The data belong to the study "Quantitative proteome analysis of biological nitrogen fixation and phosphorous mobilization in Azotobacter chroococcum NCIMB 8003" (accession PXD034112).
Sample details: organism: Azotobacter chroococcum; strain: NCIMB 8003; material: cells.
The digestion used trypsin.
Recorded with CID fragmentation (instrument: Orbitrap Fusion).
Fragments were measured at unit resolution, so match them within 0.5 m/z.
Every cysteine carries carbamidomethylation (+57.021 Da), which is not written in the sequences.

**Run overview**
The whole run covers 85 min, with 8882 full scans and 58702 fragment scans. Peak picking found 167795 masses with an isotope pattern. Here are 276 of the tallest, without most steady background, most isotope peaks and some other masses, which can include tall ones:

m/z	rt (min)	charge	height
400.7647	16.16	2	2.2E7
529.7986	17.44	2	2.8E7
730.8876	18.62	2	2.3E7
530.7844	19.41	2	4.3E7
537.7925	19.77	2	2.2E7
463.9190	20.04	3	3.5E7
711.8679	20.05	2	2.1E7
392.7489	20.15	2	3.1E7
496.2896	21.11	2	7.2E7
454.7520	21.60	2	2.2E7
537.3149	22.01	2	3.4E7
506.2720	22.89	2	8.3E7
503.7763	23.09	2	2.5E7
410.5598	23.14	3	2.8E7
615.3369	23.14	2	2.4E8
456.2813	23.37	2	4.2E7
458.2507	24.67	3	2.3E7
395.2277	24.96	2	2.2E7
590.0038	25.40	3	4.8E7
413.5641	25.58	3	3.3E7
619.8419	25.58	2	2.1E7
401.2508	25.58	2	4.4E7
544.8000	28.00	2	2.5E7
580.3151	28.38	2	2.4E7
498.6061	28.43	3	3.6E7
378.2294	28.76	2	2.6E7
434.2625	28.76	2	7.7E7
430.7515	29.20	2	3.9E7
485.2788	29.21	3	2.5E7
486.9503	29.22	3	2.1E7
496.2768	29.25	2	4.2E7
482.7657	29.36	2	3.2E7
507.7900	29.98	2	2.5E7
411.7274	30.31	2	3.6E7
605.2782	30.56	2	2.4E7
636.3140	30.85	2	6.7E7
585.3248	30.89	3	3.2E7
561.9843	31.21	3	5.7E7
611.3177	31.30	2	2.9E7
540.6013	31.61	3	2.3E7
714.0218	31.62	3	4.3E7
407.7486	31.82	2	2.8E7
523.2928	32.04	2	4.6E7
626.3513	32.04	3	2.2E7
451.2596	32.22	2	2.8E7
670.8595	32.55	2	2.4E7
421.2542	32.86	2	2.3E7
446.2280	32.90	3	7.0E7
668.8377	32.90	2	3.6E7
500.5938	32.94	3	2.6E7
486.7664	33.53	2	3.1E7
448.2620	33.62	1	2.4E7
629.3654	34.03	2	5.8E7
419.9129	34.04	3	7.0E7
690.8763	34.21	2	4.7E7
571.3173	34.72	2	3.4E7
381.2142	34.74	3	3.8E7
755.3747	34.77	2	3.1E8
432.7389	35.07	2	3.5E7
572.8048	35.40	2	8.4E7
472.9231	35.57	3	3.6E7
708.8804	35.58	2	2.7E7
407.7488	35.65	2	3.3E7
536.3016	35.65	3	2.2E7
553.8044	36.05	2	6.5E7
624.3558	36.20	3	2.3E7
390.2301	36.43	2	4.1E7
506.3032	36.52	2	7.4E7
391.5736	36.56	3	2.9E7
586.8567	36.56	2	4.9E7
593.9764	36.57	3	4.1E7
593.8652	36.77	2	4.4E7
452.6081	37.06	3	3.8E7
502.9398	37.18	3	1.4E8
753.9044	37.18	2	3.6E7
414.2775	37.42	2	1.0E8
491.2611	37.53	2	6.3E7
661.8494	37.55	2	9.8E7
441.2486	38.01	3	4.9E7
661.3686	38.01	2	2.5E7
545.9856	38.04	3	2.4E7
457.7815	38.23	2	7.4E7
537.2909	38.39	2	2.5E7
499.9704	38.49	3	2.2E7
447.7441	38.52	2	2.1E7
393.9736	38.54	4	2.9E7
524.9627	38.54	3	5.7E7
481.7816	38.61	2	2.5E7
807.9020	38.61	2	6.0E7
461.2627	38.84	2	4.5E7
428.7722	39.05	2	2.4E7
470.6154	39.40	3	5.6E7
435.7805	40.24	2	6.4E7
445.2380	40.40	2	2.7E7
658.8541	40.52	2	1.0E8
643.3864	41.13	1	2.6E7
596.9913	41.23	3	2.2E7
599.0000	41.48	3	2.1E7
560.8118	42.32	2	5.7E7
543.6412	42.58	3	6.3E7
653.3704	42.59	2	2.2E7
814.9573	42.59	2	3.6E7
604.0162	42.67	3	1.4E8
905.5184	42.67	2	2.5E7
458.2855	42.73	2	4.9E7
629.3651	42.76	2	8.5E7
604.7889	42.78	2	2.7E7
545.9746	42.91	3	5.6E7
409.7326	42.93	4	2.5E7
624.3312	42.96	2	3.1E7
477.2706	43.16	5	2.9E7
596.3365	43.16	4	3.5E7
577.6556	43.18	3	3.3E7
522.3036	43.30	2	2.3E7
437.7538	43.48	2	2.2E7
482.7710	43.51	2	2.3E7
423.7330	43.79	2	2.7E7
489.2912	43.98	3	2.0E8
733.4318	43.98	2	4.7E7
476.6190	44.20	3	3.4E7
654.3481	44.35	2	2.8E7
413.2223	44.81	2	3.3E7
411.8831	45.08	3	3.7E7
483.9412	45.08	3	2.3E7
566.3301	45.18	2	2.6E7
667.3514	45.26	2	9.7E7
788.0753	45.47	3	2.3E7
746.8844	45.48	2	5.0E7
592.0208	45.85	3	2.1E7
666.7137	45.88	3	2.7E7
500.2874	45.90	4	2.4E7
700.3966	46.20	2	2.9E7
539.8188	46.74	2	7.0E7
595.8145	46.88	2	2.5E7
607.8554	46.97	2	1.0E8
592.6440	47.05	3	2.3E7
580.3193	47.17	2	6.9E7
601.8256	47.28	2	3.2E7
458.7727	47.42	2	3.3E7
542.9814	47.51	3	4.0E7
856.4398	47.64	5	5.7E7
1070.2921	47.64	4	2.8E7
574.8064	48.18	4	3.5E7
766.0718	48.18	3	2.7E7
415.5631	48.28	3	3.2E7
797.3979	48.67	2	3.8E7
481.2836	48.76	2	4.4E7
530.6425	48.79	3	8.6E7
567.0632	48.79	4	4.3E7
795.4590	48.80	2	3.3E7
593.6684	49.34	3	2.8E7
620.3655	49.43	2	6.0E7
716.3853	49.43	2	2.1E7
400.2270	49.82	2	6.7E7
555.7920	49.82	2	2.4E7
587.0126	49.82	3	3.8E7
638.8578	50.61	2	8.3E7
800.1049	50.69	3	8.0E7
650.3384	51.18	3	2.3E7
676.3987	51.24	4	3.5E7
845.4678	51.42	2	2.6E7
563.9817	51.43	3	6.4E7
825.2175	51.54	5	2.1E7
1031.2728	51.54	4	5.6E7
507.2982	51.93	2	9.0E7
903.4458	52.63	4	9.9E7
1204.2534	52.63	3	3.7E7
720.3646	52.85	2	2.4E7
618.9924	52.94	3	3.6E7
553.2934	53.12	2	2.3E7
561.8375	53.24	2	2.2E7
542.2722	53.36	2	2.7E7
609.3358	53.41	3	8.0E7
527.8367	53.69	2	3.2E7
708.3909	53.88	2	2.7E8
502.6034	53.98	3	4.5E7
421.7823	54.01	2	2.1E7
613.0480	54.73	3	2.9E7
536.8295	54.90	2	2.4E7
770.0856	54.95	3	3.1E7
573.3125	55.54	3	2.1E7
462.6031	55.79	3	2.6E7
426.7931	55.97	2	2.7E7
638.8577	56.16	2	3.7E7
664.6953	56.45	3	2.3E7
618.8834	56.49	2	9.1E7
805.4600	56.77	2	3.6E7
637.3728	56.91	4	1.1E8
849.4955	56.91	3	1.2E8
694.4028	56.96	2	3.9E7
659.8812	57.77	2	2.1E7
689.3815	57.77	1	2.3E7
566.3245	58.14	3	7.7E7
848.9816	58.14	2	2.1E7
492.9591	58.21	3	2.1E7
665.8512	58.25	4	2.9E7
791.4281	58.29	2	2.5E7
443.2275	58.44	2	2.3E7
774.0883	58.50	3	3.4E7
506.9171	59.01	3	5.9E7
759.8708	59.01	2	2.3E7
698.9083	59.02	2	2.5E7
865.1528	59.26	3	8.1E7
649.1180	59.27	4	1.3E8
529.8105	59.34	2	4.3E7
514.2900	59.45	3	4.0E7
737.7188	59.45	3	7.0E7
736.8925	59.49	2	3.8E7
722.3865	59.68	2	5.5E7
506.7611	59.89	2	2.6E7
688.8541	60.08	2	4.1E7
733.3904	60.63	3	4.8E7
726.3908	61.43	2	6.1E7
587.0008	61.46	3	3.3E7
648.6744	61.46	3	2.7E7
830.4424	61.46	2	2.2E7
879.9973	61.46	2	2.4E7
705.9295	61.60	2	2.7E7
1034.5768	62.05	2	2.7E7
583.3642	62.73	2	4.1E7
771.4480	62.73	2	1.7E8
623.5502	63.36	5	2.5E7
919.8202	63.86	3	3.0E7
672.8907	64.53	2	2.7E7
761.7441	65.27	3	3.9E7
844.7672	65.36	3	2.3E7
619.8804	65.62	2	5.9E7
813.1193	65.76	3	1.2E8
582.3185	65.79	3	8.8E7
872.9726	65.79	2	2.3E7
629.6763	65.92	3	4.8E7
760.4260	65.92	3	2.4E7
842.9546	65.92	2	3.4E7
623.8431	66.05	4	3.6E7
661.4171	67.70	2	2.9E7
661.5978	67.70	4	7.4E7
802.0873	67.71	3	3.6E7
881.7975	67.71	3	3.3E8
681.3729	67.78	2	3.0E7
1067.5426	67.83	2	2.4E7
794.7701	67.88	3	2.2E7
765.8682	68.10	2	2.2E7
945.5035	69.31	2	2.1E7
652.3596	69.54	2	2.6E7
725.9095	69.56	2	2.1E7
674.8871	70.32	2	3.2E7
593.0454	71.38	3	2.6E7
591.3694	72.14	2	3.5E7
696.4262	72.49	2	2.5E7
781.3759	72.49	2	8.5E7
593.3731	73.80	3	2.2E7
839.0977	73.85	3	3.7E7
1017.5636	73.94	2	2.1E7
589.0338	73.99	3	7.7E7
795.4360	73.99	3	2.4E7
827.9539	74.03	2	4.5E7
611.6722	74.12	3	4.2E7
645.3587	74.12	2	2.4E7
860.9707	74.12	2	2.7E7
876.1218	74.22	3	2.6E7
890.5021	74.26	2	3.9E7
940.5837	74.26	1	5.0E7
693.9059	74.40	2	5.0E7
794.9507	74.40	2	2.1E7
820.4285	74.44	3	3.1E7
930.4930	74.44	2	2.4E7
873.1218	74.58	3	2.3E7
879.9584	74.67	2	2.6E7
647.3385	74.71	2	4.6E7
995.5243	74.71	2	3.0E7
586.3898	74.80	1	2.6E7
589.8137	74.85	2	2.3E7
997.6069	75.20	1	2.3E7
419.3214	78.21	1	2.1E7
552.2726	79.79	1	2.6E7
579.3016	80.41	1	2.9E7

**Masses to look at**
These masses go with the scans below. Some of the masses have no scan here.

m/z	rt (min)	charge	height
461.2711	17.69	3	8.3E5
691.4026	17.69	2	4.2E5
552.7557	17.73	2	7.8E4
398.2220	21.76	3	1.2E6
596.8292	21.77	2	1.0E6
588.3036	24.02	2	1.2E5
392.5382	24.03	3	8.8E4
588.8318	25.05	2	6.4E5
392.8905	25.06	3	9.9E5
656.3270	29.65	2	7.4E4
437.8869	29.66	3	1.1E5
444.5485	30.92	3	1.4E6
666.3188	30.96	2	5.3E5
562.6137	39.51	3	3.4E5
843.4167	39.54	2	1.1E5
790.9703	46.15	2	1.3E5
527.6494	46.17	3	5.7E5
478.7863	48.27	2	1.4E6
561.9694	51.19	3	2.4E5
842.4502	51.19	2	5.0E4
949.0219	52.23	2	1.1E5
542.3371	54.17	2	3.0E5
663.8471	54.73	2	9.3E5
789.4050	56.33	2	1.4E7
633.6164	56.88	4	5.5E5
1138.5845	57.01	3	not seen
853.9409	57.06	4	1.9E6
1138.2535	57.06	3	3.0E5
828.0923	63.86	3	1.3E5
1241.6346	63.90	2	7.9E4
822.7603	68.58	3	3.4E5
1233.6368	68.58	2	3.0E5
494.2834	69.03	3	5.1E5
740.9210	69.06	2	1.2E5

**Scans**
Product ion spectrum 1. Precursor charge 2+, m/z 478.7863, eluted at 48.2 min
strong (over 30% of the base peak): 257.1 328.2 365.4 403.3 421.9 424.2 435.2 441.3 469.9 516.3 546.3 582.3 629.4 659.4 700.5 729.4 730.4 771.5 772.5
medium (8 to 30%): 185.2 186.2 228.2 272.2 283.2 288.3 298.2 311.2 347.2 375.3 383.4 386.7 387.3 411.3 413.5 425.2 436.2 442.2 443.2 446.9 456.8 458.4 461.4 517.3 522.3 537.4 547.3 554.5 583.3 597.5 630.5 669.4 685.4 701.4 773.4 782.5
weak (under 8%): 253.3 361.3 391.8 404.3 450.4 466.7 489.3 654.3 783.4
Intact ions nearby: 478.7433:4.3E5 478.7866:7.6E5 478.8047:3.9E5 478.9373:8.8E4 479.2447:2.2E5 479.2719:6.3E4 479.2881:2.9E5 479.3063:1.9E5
Assignment: ANAALIDLR
P(correct): 0.99
Ion assignments:
ion	m/z
b2+	186.2
b3+	257.1
y2+	288.3
b4-NH3+	311.2
b4+	328.2
y3+	403.3
y3+ iso1	404.3
b5+	441.3
b5+ iso1	442.2
prec-H2O++	469.9
y4+	516.3
y4+ iso1	517.3
b6-NH3+	537.4
b6+	554.5
y5+	629.4
y5+ iso1	630.5
b7+	669.4
y6+	700.5
y6+ iso1	701.4
y7+	771.5
b8+	782.5

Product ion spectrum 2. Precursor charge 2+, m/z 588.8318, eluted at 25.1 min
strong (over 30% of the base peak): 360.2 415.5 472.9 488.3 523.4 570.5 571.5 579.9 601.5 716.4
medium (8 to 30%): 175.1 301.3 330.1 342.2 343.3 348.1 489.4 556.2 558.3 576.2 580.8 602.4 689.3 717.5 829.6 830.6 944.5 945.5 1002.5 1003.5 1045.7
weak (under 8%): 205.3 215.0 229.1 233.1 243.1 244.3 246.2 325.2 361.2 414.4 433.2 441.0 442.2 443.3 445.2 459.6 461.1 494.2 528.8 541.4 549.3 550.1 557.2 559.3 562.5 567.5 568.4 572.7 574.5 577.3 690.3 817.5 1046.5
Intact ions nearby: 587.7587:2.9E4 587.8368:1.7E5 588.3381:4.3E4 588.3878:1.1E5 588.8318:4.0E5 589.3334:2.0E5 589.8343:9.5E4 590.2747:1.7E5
Assignment: MTDLDLKGKR
P(correct): 0.99
Ion assignments:
ion	m/z
y1+	175.1
b2-H2O+	215.0
b2+	233.1
y5++	301.3
b3-H2O+	330.1
y3-H2O+	342.2
y3-NH3+	343.3
b3+	348.1
y3+	360.2
y3+ iso1	361.2
y7++	415.5
a4+	433.2
b4+	461.1
y8++	472.9
y4+	488.3
y4+ iso1	489.4
y9++	523.4
b5-H2O+	558.3
b5-H2O+ iso1	559.3
b5+	576.2
b5+ iso1	577.3
prec-H2O++	579.9
y5+	601.5
y5+ iso1	602.4
b6+	689.3
y6+	716.4
y6+ iso1	717.5
b7+	817.5
y7+	829.6
y7+ iso1	830.6
y8+	944.5
y8+ iso1	945.5
b9+	1002.5
b9+ iso1	1003.5
y9+	1045.7

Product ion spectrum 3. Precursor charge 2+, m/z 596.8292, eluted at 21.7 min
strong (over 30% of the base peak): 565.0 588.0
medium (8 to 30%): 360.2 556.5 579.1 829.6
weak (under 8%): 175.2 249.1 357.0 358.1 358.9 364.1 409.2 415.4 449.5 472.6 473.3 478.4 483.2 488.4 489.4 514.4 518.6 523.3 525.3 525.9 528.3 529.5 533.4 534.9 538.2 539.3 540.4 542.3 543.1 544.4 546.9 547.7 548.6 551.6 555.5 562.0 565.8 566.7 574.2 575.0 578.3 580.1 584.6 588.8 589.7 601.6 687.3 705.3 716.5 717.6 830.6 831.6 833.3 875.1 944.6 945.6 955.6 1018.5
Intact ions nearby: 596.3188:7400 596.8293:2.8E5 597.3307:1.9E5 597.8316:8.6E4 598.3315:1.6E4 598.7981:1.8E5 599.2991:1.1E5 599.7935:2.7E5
Compared with scan 2, this peptide measures about 15.99 Da heavier. Recurring here: that scan's y3+, y4+, y6+, y7+, y7++, y8+ and y9++. Moved by the same mass: that scan's b2+ to 249.1, b3+ to 364.1, b6+ to 705.3, b9+ to 1018.5.
Assignment: M[+15.9949]TDLDLKGKR
P(correct): 0.99
Ion assignments:
ion	m/z
b2+	249.1
y3+	360.2
b3+	364.1
y7++	415.4
y4+	488.4
y9++	523.3
b5-H2O+	574.2
prec-H2O++	588.0
b6+	705.3
y6+	716.5
y6+ iso1	717.6
y7+	829.6
y7+ iso1	830.6
y8+	944.6
y8+ iso1	945.6
b9+	1018.5

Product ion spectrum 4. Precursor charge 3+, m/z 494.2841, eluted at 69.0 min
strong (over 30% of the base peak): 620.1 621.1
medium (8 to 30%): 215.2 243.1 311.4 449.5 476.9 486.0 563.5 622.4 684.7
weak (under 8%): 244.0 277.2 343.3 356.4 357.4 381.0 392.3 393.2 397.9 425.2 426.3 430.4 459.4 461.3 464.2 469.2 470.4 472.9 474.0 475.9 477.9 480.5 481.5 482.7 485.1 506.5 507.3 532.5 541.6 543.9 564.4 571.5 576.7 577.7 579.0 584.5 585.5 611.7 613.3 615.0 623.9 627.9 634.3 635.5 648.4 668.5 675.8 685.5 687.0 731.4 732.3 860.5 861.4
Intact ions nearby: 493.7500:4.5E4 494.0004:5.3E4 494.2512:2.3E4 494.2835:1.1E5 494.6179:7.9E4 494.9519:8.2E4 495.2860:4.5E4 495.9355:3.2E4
Assignment: IELLDFEPVIHR
P(correct): 0.99
Ion assignments:
ion	m/z
a2+	215.2
b2+	243.1
y5++	311.4
b3+	356.4
y3+	425.2
y7++	449.5
b4+	469.2
y9++	563.5
b5+	584.5
y10++	620.1
y11++	684.7
b6+	731.4
b7+	860.5
b7+ iso1	861.4

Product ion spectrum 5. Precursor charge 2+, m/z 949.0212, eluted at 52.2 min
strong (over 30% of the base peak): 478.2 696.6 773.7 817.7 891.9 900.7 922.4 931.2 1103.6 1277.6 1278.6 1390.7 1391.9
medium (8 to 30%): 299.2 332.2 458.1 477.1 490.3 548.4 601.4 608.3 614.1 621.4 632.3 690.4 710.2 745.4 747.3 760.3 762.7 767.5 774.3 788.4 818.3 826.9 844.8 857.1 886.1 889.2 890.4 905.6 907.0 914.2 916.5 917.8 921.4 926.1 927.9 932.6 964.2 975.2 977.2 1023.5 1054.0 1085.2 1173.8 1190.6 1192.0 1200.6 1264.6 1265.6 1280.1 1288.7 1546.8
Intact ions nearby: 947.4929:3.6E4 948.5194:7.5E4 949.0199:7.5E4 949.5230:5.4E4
Assignment: VYSGVLSSGDSVINSVKGK selected as M+1
P(correct): 0.75
Not ruled out: VYSGVLSSGDSVLNSVKGK selected as M+1 (0.25)
Ion assignments (top candidate):
ion	m/z
y3+	332.2
a5+	478.2
b6-H2O+	601.4
y6+	632.3
y7+	745.4
y16++	773.7
y17++	817.7
y11+	1103.6
y12+	1190.6
b13+	1264.6
b13+ iso1	1265.6
y13+	1277.6
y14+	1390.7
y16+	1546.8

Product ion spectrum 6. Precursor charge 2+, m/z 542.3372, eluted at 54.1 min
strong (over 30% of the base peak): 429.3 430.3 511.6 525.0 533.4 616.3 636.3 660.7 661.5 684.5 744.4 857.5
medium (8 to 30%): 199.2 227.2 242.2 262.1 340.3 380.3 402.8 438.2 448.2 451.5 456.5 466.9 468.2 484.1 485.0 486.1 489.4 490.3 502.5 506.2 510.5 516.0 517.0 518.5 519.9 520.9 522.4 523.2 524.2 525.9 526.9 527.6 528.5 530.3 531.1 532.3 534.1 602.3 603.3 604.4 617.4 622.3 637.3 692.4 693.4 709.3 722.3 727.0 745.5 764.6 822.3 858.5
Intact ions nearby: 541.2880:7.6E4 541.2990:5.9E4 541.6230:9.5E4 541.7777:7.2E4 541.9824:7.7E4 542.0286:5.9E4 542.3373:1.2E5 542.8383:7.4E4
Assignment: LLLQADAALR
P(correct): 0.99
Ion assignments:
ion	m/z
a2+	199.2
b2+	227.2
b3+	340.3
y8++	429.3
y4+	430.3
b4+	468.2
b5-NH3+	522.4
prec-H2O++	533.4
y6+	616.3
y6+ iso1	617.4
y7+	744.4
y7+ iso1	745.5
y8+	857.5
y8+ iso1	858.5

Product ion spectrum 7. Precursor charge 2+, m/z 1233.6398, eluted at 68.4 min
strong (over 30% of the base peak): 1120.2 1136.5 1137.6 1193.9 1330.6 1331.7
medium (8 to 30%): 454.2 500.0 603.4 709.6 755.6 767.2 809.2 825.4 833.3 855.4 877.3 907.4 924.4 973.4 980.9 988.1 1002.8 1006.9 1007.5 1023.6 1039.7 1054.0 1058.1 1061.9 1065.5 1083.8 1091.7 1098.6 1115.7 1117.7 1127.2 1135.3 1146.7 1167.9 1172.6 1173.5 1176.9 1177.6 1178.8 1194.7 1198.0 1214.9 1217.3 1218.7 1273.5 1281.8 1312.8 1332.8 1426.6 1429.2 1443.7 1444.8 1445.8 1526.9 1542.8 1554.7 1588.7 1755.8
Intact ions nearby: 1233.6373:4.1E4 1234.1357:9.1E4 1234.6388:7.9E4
Assignment: AVYNYDVVVIGTGPAGEGAAMNAVK
P(correct): 0.90
Ion assignments:
ion	m/z
b7+	825.4
b8-NH3+	907.4
b8+	924.4
b9+	1023.6
y12+	1115.7
b10+	1136.5
y13+	1172.6
y13+ iso1	1173.5
b11+	1193.9
y15+	1330.6
y15+ iso1	1331.7
y16+	1443.7
y16+ iso1	1444.8
y17+	1542.8

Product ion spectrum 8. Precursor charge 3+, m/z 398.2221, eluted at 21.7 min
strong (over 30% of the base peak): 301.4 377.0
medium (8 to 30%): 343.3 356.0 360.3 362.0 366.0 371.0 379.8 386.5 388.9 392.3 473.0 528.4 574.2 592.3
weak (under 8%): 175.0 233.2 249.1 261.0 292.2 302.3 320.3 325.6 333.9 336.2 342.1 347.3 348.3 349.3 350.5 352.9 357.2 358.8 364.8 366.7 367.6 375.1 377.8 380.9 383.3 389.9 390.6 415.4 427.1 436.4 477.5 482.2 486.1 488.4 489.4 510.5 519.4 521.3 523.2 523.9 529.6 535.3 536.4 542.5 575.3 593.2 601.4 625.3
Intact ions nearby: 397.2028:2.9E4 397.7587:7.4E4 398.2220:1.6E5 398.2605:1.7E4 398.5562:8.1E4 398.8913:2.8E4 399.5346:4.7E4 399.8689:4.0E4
The same neutral mass as scan 3, at another charge and at about the same time. The peaks in common include that scan's b2+, y3+ and y4+.
Assignment: M[+15.9949]TDLDLKGKR
P(correct): 0.99
Ion assignments:
ion	m/z
y1+	175.0
b2+	249.1
y5++	301.4
y3-NH3+ or y9-H2O+++	343.3
y3+	360.3
prec-H2O+++	392.3
y8++	473.0
y4+	488.4
b5-H2O+	574.2
b5-H2O+ iso1	575.3
b5+	592.3
b5+ iso1	593.2

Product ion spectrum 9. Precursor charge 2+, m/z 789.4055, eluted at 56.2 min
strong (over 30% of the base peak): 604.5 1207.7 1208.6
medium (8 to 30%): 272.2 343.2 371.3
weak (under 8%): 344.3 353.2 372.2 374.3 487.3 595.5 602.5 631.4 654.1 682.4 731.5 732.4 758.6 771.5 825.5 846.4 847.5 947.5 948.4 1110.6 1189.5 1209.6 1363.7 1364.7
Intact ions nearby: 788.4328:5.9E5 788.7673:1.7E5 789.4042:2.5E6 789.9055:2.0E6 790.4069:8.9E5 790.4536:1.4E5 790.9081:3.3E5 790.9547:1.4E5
Assignment: TLGVPYTDEDIAGAR
P(correct): 0.99
Ion assignments:
ion	m/z
b3+	272.2
a4+	343.2
b4+	371.3
b4+ iso1	372.2
y4+	374.3
y5+	487.3
y11-H2O++	595.5
y11++	604.5
b6+	631.4
y12++	654.1
y13++	682.4
y8+	846.4
y9+	947.5
y9+ iso1	948.4
y11+	1207.7
y11+ iso1	1208.6
y13+	1363.7
y13+ iso1	1364.7

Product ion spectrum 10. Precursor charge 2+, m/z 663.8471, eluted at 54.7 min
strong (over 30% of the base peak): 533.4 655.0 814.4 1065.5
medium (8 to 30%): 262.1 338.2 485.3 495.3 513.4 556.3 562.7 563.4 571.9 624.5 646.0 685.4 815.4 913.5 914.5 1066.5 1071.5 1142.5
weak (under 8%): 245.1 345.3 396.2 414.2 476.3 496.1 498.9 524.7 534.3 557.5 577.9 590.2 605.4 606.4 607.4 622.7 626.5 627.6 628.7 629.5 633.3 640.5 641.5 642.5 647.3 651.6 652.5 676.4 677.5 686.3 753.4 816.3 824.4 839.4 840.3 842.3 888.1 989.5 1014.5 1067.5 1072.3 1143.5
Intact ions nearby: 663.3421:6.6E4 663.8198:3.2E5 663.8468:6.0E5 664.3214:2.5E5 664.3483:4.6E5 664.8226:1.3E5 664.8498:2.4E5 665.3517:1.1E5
Assignment: LAAGTVEEAFYR
P(correct): 0.99
Ion assignments:
ion	m/z
y2+	338.2
b5-H2O+	396.2
b5+	414.2
y3+	485.3
b6-H2O+	495.3
b6-H2O+ iso1	496.1
b6+	513.4
y4+	556.3
y10++	571.9
y11++	607.4
b7-H2O+	624.5
b7+	642.5
prec-H2O++	655.0
y5+	685.4
y5+ iso1	686.3
b8-H2O+	753.4
y6+	814.4
y6+ iso1	815.4
b9-H2O+	824.4
b9+	842.3
y7+	913.5
y7+ iso1	914.5
b10+	989.5
y8+	1014.5
y9+	1071.5
y9+ iso1	1072.3
y10+	1142.5
y10+ iso1	1143.5

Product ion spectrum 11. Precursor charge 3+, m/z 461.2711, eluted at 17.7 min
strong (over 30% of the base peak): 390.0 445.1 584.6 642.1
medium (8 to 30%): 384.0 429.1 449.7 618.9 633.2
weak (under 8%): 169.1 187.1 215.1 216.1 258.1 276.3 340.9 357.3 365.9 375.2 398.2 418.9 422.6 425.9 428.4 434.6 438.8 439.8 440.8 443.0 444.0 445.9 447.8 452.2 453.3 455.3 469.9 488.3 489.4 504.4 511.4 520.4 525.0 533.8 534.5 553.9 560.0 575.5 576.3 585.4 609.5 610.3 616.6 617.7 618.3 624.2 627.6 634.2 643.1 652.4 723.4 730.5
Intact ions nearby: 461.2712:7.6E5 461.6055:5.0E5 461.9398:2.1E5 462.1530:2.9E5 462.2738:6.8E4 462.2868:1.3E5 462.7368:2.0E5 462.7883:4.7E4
Assignment: VDTKAHNKLVEK
P(correct): 0.99
Ion assignments:
ion	m/z
a2+	187.1
b2+	215.1
y6++	365.9
y3+	375.2
b7++	384.0
y10+++	390.0
b8++	447.8
y8++	469.9
y4+	488.3
y4+ iso1	489.4
y9++	533.8
b10++	553.9
y10++	584.6
b11++	618.3
y11-H2O++ or y11-NH3++	633.2
y11++	642.1
b6+	652.4
y6+	730.5

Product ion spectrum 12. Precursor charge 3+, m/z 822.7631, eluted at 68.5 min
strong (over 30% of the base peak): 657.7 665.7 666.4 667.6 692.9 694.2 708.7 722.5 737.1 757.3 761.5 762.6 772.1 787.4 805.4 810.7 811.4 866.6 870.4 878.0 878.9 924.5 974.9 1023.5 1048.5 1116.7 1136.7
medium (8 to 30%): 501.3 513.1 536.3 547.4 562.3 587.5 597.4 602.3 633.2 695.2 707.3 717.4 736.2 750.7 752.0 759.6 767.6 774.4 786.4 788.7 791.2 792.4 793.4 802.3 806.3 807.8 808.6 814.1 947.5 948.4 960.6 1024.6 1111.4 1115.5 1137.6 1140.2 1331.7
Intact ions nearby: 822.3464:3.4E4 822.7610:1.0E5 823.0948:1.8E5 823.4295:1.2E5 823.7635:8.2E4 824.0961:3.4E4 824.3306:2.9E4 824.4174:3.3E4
Same neutral mass as scan 7, in a different charge state and at about the same time. The peaks in common include that scan's b8+, b9+, b10+ and y12+.
Assignment: AVYNYDVVVIGTGPAGEGAAMNAVK
P(correct): 0.90
Ion assignments:
ion	m/z
y5+	562.3
y6+	633.2
y15++	665.7
b13-H2O++	667.6
y16++	722.5
y8+	761.5
y17++	772.1
b8+	924.5
y10+	947.5
b9+	1023.5
b9+ iso1	1024.6
b23++	1111.4
y12+	1115.5
b10+	1136.7
b10+ iso1	1137.6

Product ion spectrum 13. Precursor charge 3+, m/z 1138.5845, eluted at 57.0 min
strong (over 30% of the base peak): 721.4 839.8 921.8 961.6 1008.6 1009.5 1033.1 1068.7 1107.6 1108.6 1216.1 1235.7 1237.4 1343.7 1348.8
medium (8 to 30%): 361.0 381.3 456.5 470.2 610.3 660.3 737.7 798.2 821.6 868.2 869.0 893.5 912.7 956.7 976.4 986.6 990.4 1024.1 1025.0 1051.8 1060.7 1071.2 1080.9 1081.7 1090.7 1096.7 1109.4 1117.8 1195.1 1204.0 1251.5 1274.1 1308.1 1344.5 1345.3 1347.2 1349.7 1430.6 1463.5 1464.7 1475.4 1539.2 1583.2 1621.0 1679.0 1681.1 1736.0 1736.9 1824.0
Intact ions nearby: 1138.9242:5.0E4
Assignment: KVLESAVANAEHN[+0.9840]EGADVDDLKVSTVFVNEGR
P(correct): 0.30
Not ruled out: something unlisted (0.70)
Ion assignments:
ion	m/z
y3+ or y6++	361.0
b4+	470.2
b6-H2O+	610.3
y6+	721.4
y15++	839.8
b9+	912.7
y8+	921.8
b19++ or y28-H2O+++	976.4
y9-H2O+	990.4
y9+	1008.6
y9+ iso1	1009.5
b31+++ or b21-H2O++	1080.9
y10+	1107.6
y10+ iso1	1108.6
b23++	1204.0
y22++	1216.1
y11+	1235.7
y23++	1251.5
b26++	1347.2
y12+	1348.8
y12+ iso1	1349.7

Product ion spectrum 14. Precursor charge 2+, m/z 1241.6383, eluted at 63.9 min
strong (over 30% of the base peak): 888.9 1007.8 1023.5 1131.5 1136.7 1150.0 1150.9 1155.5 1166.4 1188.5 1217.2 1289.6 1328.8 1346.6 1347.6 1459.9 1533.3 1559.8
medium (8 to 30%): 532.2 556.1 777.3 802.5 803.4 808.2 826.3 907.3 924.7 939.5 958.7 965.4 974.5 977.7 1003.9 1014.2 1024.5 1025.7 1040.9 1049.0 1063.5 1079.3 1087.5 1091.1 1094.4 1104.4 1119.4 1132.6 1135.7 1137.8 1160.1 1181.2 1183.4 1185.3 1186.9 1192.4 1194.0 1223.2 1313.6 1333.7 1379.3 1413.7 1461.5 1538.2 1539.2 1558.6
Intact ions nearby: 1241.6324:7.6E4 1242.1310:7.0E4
Relative to scan 12, the neutral mass is about 15.99 Da heavier. Recurring here: that scan's b9+ and b10+. Moved by the same mass: that scan's y8+ to 777.3, y12+ to 1131.5.
Assignment: AVYNYDVVVIGTGPAGEGAAM[+15.9949]NAVK
P(correct): 0.90
Ion assignments:
ion	m/z
y8+	777.3
b9+	1023.5
b9+ iso1	1024.5
b10-NH3+	1119.4
y12+	1131.5
y12+ iso1	1132.6
b10+	1136.7
b10+ iso1	1137.8
y13+	1188.5
y14+	1289.6
b13-H2O+	1333.7
y15+	1346.6
y15+ iso1	1347.6
y17+ or b16-H2O+	1558.6

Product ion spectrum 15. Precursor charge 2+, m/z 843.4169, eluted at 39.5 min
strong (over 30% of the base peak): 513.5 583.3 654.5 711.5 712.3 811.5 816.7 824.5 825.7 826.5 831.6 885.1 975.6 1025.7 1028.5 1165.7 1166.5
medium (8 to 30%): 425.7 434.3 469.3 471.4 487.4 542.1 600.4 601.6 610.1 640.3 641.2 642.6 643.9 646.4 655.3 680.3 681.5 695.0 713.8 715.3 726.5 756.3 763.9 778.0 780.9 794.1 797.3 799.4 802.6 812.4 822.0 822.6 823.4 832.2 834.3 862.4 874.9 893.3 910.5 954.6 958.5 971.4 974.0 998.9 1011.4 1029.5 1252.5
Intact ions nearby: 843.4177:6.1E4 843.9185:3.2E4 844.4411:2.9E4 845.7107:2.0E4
Assignment: VYGNSHGFIGGYASTR
P(correct): 0.99
Ion assignments:
ion	m/z
y4+ or b4+	434.3
b6-H2O+	640.3
y6+	654.5
y7+	711.5
y15++	794.1
y8+	824.5
b9-NH3+	958.5
b9+	975.6
y10+	1028.5
y10+ iso1	1029.5
y11+	1165.7

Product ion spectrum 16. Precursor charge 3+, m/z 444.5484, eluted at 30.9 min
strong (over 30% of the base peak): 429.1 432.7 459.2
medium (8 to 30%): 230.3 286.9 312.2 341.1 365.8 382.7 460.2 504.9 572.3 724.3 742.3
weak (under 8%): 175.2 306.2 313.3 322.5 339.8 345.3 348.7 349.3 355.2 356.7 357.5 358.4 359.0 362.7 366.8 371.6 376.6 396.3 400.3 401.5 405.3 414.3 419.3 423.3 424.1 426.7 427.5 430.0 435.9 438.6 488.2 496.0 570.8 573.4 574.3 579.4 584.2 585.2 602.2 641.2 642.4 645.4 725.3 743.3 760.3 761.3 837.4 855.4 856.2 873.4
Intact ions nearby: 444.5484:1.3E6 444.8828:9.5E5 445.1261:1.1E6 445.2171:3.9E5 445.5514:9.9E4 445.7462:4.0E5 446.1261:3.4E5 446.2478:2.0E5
Assignment: EGHYDGTIFHR
P(correct): 0.99
Ion assignments:
ion	m/z
y1+	175.2
y3++	230.3
y4++	286.9
b3-H2O+	306.2
y2+	312.2
y6++	365.8
y9+++	382.7
y7++	423.3
y3+	459.2
y3+ iso1	460.2
y8++	504.9
y4+	572.3
b5-H2O+	584.2
b5-H2O+ iso1	585.2
b5+	602.2
b7-H2O+	742.3
b7-H2O+ iso1	743.3
b7+	760.3
b7+ iso1	761.3
b8-H2O+	855.4
b8-H2O+ iso1	856.2

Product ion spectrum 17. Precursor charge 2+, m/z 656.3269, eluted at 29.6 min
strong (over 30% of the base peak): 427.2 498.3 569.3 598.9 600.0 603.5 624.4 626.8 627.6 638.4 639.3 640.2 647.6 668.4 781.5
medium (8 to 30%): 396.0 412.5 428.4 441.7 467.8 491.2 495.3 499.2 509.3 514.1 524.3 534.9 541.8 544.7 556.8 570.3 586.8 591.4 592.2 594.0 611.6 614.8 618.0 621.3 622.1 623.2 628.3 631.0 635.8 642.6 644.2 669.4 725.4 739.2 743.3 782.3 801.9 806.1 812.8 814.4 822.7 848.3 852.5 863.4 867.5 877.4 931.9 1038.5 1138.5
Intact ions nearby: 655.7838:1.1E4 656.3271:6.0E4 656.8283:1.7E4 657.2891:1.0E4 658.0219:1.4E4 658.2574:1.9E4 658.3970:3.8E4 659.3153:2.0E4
Assignment: GGDTEALVAAHDR
P(correct): 0.99
Ion assignments:
ion	m/z
y3+	427.2
y3+ iso1	428.4
y4+	498.3
y4+ iso1	499.2
y10++	541.8
y5+	569.3
y5+ iso1	570.3
b7+	644.2
prec-H2O++	647.6
y6+	668.4
y6+ iso1	669.4
b8-H2O+	725.4
b8+	743.3
y7+	781.5
y7+ iso1	782.3
b9+	814.4
y8+	852.5
b10-H2O+	867.5

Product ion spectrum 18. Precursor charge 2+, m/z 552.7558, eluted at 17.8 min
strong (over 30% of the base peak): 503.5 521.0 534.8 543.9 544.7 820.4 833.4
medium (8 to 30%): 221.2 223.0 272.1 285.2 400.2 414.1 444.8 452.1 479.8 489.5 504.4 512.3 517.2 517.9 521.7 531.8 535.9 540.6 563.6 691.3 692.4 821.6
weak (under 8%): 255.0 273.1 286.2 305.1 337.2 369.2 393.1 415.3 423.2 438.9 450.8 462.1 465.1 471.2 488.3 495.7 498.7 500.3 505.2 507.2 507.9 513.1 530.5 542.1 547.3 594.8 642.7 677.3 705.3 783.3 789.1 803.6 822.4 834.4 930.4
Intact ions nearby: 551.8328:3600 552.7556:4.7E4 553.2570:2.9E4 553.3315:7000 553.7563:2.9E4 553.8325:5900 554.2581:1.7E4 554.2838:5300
Assignment: M[+15.9949]HEQYQPR
P(correct): 0.99
Ion assignments:
ion	m/z
y2+	272.1
b2+	285.2
y3+	400.2
b3+	414.1
b3+ iso1	415.3
b4+	542.1
prec-H2O++	543.9
prec-NH3++	544.7
a5+	677.3
y5+	691.3
y5+ iso1	692.4
b5+	705.3
y6+	820.4
y6+ iso1	821.6
b6+	833.4
b6+ iso1	834.4
b7+	930.4

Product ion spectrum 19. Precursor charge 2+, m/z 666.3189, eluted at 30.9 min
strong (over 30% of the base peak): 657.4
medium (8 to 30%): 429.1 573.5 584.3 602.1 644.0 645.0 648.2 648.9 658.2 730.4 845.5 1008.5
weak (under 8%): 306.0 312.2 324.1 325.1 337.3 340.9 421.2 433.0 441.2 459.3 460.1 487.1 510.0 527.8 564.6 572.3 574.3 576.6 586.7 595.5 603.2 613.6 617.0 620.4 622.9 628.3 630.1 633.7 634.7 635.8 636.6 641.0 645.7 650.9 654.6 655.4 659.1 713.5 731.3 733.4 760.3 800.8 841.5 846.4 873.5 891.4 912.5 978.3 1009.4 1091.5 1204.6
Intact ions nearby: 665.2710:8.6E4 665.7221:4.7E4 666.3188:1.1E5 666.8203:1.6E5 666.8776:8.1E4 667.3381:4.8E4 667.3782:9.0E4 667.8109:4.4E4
The same neutral mass as scan 16, at another charge and at about the same time. Shared peaks include scan 16's b7+, y2+ and y4+.
Assignment: EGHYDGTIFHR
P(correct): 0.99
Ion assignments:
ion	m/z
b3-H2O+	306.0
y2+	312.2
b3+	324.1
y3-H2O+	441.2
b4+	487.1
y4+	572.3
y9++	573.5
b5-H2O+	584.3
y10++ or b5+	602.1
prec-H2O++	657.4
y6+	730.4
y6+ iso1	731.3
b7+	760.3
y7+	845.5
y7+ iso1	846.4
b8+	873.5
y8+	1008.5
y8+ iso1	1009.4

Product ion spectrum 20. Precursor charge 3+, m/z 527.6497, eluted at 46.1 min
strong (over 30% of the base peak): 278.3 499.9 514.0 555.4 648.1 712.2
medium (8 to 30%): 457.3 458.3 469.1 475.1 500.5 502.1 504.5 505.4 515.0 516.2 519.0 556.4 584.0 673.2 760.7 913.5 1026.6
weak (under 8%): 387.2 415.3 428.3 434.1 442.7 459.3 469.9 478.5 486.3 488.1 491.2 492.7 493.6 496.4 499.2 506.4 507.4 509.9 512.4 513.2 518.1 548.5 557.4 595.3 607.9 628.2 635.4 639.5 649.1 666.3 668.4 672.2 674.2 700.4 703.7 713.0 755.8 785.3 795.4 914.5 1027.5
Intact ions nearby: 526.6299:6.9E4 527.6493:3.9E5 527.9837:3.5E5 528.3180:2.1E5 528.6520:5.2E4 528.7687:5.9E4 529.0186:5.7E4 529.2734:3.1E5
Assignment: ASQQAGLEKIPAIVR
P(correct): 0.85
Not ruled out: ASQQAGLEKIPALVR (0.15)
Ion assignments (top candidate):
ion	m/z
y5++	278.3
b4+	415.3
b9++	457.3
y4+	458.3
y4+ iso1	459.3
b5-NH3+ or y13-H2O+++	469.1
y13+++	475.1
b5+	486.3
b10++	514.0
y10++	548.5
y5+	555.4
y5+ iso1	556.4
y11++	584.0
y12++	648.1
y6+	668.4
y13++	712.2
b8+	785.3
b9+	913.5
b9+ iso1	914.5
b10+	1026.6
b10+ iso1	1027.5

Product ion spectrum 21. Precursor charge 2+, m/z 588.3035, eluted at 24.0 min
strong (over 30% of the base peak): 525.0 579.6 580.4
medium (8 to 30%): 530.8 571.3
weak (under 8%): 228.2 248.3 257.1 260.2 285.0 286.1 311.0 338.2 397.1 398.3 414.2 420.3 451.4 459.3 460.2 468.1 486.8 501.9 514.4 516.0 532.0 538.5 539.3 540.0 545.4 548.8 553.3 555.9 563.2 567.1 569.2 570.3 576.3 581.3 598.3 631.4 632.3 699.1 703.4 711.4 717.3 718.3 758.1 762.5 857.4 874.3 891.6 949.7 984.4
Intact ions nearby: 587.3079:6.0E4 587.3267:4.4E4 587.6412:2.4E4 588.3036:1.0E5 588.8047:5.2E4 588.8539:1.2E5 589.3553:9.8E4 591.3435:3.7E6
Assignment: QGVEMGDKGVR
P(correct): 0.98
Ion assignments:
ion	m/z
y4+	459.3
y4+ iso1	460.2
b5+	545.4
prec-H2O++	579.6
y6+	631.4
y6+ iso1	632.3
y7+	762.5

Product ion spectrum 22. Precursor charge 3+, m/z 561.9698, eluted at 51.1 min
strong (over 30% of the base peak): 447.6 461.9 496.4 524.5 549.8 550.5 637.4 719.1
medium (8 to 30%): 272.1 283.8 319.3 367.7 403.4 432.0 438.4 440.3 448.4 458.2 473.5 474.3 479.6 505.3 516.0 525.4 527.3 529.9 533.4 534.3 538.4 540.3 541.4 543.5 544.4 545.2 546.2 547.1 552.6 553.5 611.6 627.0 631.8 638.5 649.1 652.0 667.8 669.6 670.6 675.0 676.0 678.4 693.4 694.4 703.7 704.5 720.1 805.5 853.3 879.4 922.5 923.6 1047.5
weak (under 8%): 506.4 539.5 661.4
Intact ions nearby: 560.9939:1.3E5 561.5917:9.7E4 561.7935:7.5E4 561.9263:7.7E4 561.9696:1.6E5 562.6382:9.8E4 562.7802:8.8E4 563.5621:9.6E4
Assignment: RAPIQAPAWFNEQR
P(correct): 0.99
Ion assignments:
ion	m/z
b5++	283.8
b6++	319.3
b7++	367.7
b8++	403.4
b9++	496.4
y8++	524.5
y4+	546.2
b11++	627.0
b6+	637.4
b6+ iso1	638.5
y5+	693.4
y5+ iso1	694.4
b8+	805.5
y6+	879.4
y8+	1047.5

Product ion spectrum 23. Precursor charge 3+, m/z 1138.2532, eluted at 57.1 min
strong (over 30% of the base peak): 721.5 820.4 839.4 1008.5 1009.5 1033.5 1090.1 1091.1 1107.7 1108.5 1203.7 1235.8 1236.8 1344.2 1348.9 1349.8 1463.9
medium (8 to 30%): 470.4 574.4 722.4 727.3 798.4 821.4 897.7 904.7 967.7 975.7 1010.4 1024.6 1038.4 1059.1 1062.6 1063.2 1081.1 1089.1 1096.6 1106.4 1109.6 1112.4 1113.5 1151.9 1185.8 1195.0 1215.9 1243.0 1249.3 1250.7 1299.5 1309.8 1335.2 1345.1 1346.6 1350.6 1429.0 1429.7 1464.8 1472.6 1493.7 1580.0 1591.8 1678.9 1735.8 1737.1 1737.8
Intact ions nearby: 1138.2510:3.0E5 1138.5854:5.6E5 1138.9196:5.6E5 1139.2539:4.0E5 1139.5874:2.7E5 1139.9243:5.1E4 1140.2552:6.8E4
Assignment: KVLESAVANAEHNEGADVDDLKVSTVFVNEGR
P(correct): 0.99
Ion assignments:
ion	m/z
b4+	470.4
y5+	574.4
y6+	721.5
y6+ iso1	722.4
y7+	820.4
y7+ iso1	821.4
y15++	839.4
b19++	975.7
y9+	1008.5
y10+	1107.7
y22++	1215.9
y11+	1235.8
y11+ iso1	1236.8
y12+	1348.9
y12+ iso1	1349.8
y27++	1429.0
y13+	1463.9
y28++	1472.6
b17+	1735.8

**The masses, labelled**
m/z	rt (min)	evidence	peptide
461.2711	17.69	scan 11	VDTKAHNKLVEK
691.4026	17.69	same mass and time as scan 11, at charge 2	VDTKAHNKLVEK
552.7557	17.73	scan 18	M[+15.9949]HEQYQPR
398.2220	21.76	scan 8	M[+15.9949]TDLDLKGKR
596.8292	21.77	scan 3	M[+15.9949]TDLDLKGKR
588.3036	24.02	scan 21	QGVEMGDKGVR
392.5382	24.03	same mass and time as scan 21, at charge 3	QGVEMGDKGVR
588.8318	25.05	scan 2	MTDLDLKGKR
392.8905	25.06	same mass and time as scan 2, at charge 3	MTDLDLKGKR
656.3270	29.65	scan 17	GGDTEALVAAHDR
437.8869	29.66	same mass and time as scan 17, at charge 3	GGDTEALVAAHDR
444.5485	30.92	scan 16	EGHYDGTIFHR
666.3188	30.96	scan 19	EGHYDGTIFHR
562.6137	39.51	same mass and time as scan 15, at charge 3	VYGNSHGFIGGYASTR
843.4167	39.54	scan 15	VYGNSHGFIGGYASTR
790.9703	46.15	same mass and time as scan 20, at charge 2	ASQQAGLEKIPAIVR
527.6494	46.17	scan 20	ASQQAGLEKIPAIVR
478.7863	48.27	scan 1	ANAALIDLR
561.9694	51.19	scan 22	RAPIQAPAWFNEQR
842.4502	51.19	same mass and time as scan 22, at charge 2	RAPIQAPAWFNEQR
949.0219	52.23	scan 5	VYSGVLSSGDSVINSVKGK selected as M+1 (I or L uncertain)
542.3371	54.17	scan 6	LLLQADAALR
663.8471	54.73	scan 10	LAAGTVEEAFYR
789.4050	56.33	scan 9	TLGVPYTDEDIAGAR
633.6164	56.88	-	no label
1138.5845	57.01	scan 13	KVLESAVANAEHN[+0.9840]EGADVDDLKVSTVFVNEGR (only a guess)
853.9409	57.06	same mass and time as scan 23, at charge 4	KVLESAVANAEHNEGADVDDLKVSTVFVNEGR
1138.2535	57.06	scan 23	KVLESAVANAEHNEGADVDDLKVSTVFVNEGR
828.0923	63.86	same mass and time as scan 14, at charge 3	AVYNYDVVVIGTGPAGEGAAM[+15.9949]NAVK
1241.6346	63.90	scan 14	AVYNYDVVVIGTGPAGEGAAM[+15.9949]NAVK
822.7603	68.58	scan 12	AVYNYDVVVIGTGPAGEGAAMNAVK
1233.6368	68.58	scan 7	AVYNYDVVVIGTGPAGEGAAMNAVK
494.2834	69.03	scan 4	IELLDFEPVIHR
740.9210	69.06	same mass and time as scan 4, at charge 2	IELLDFEPVIHR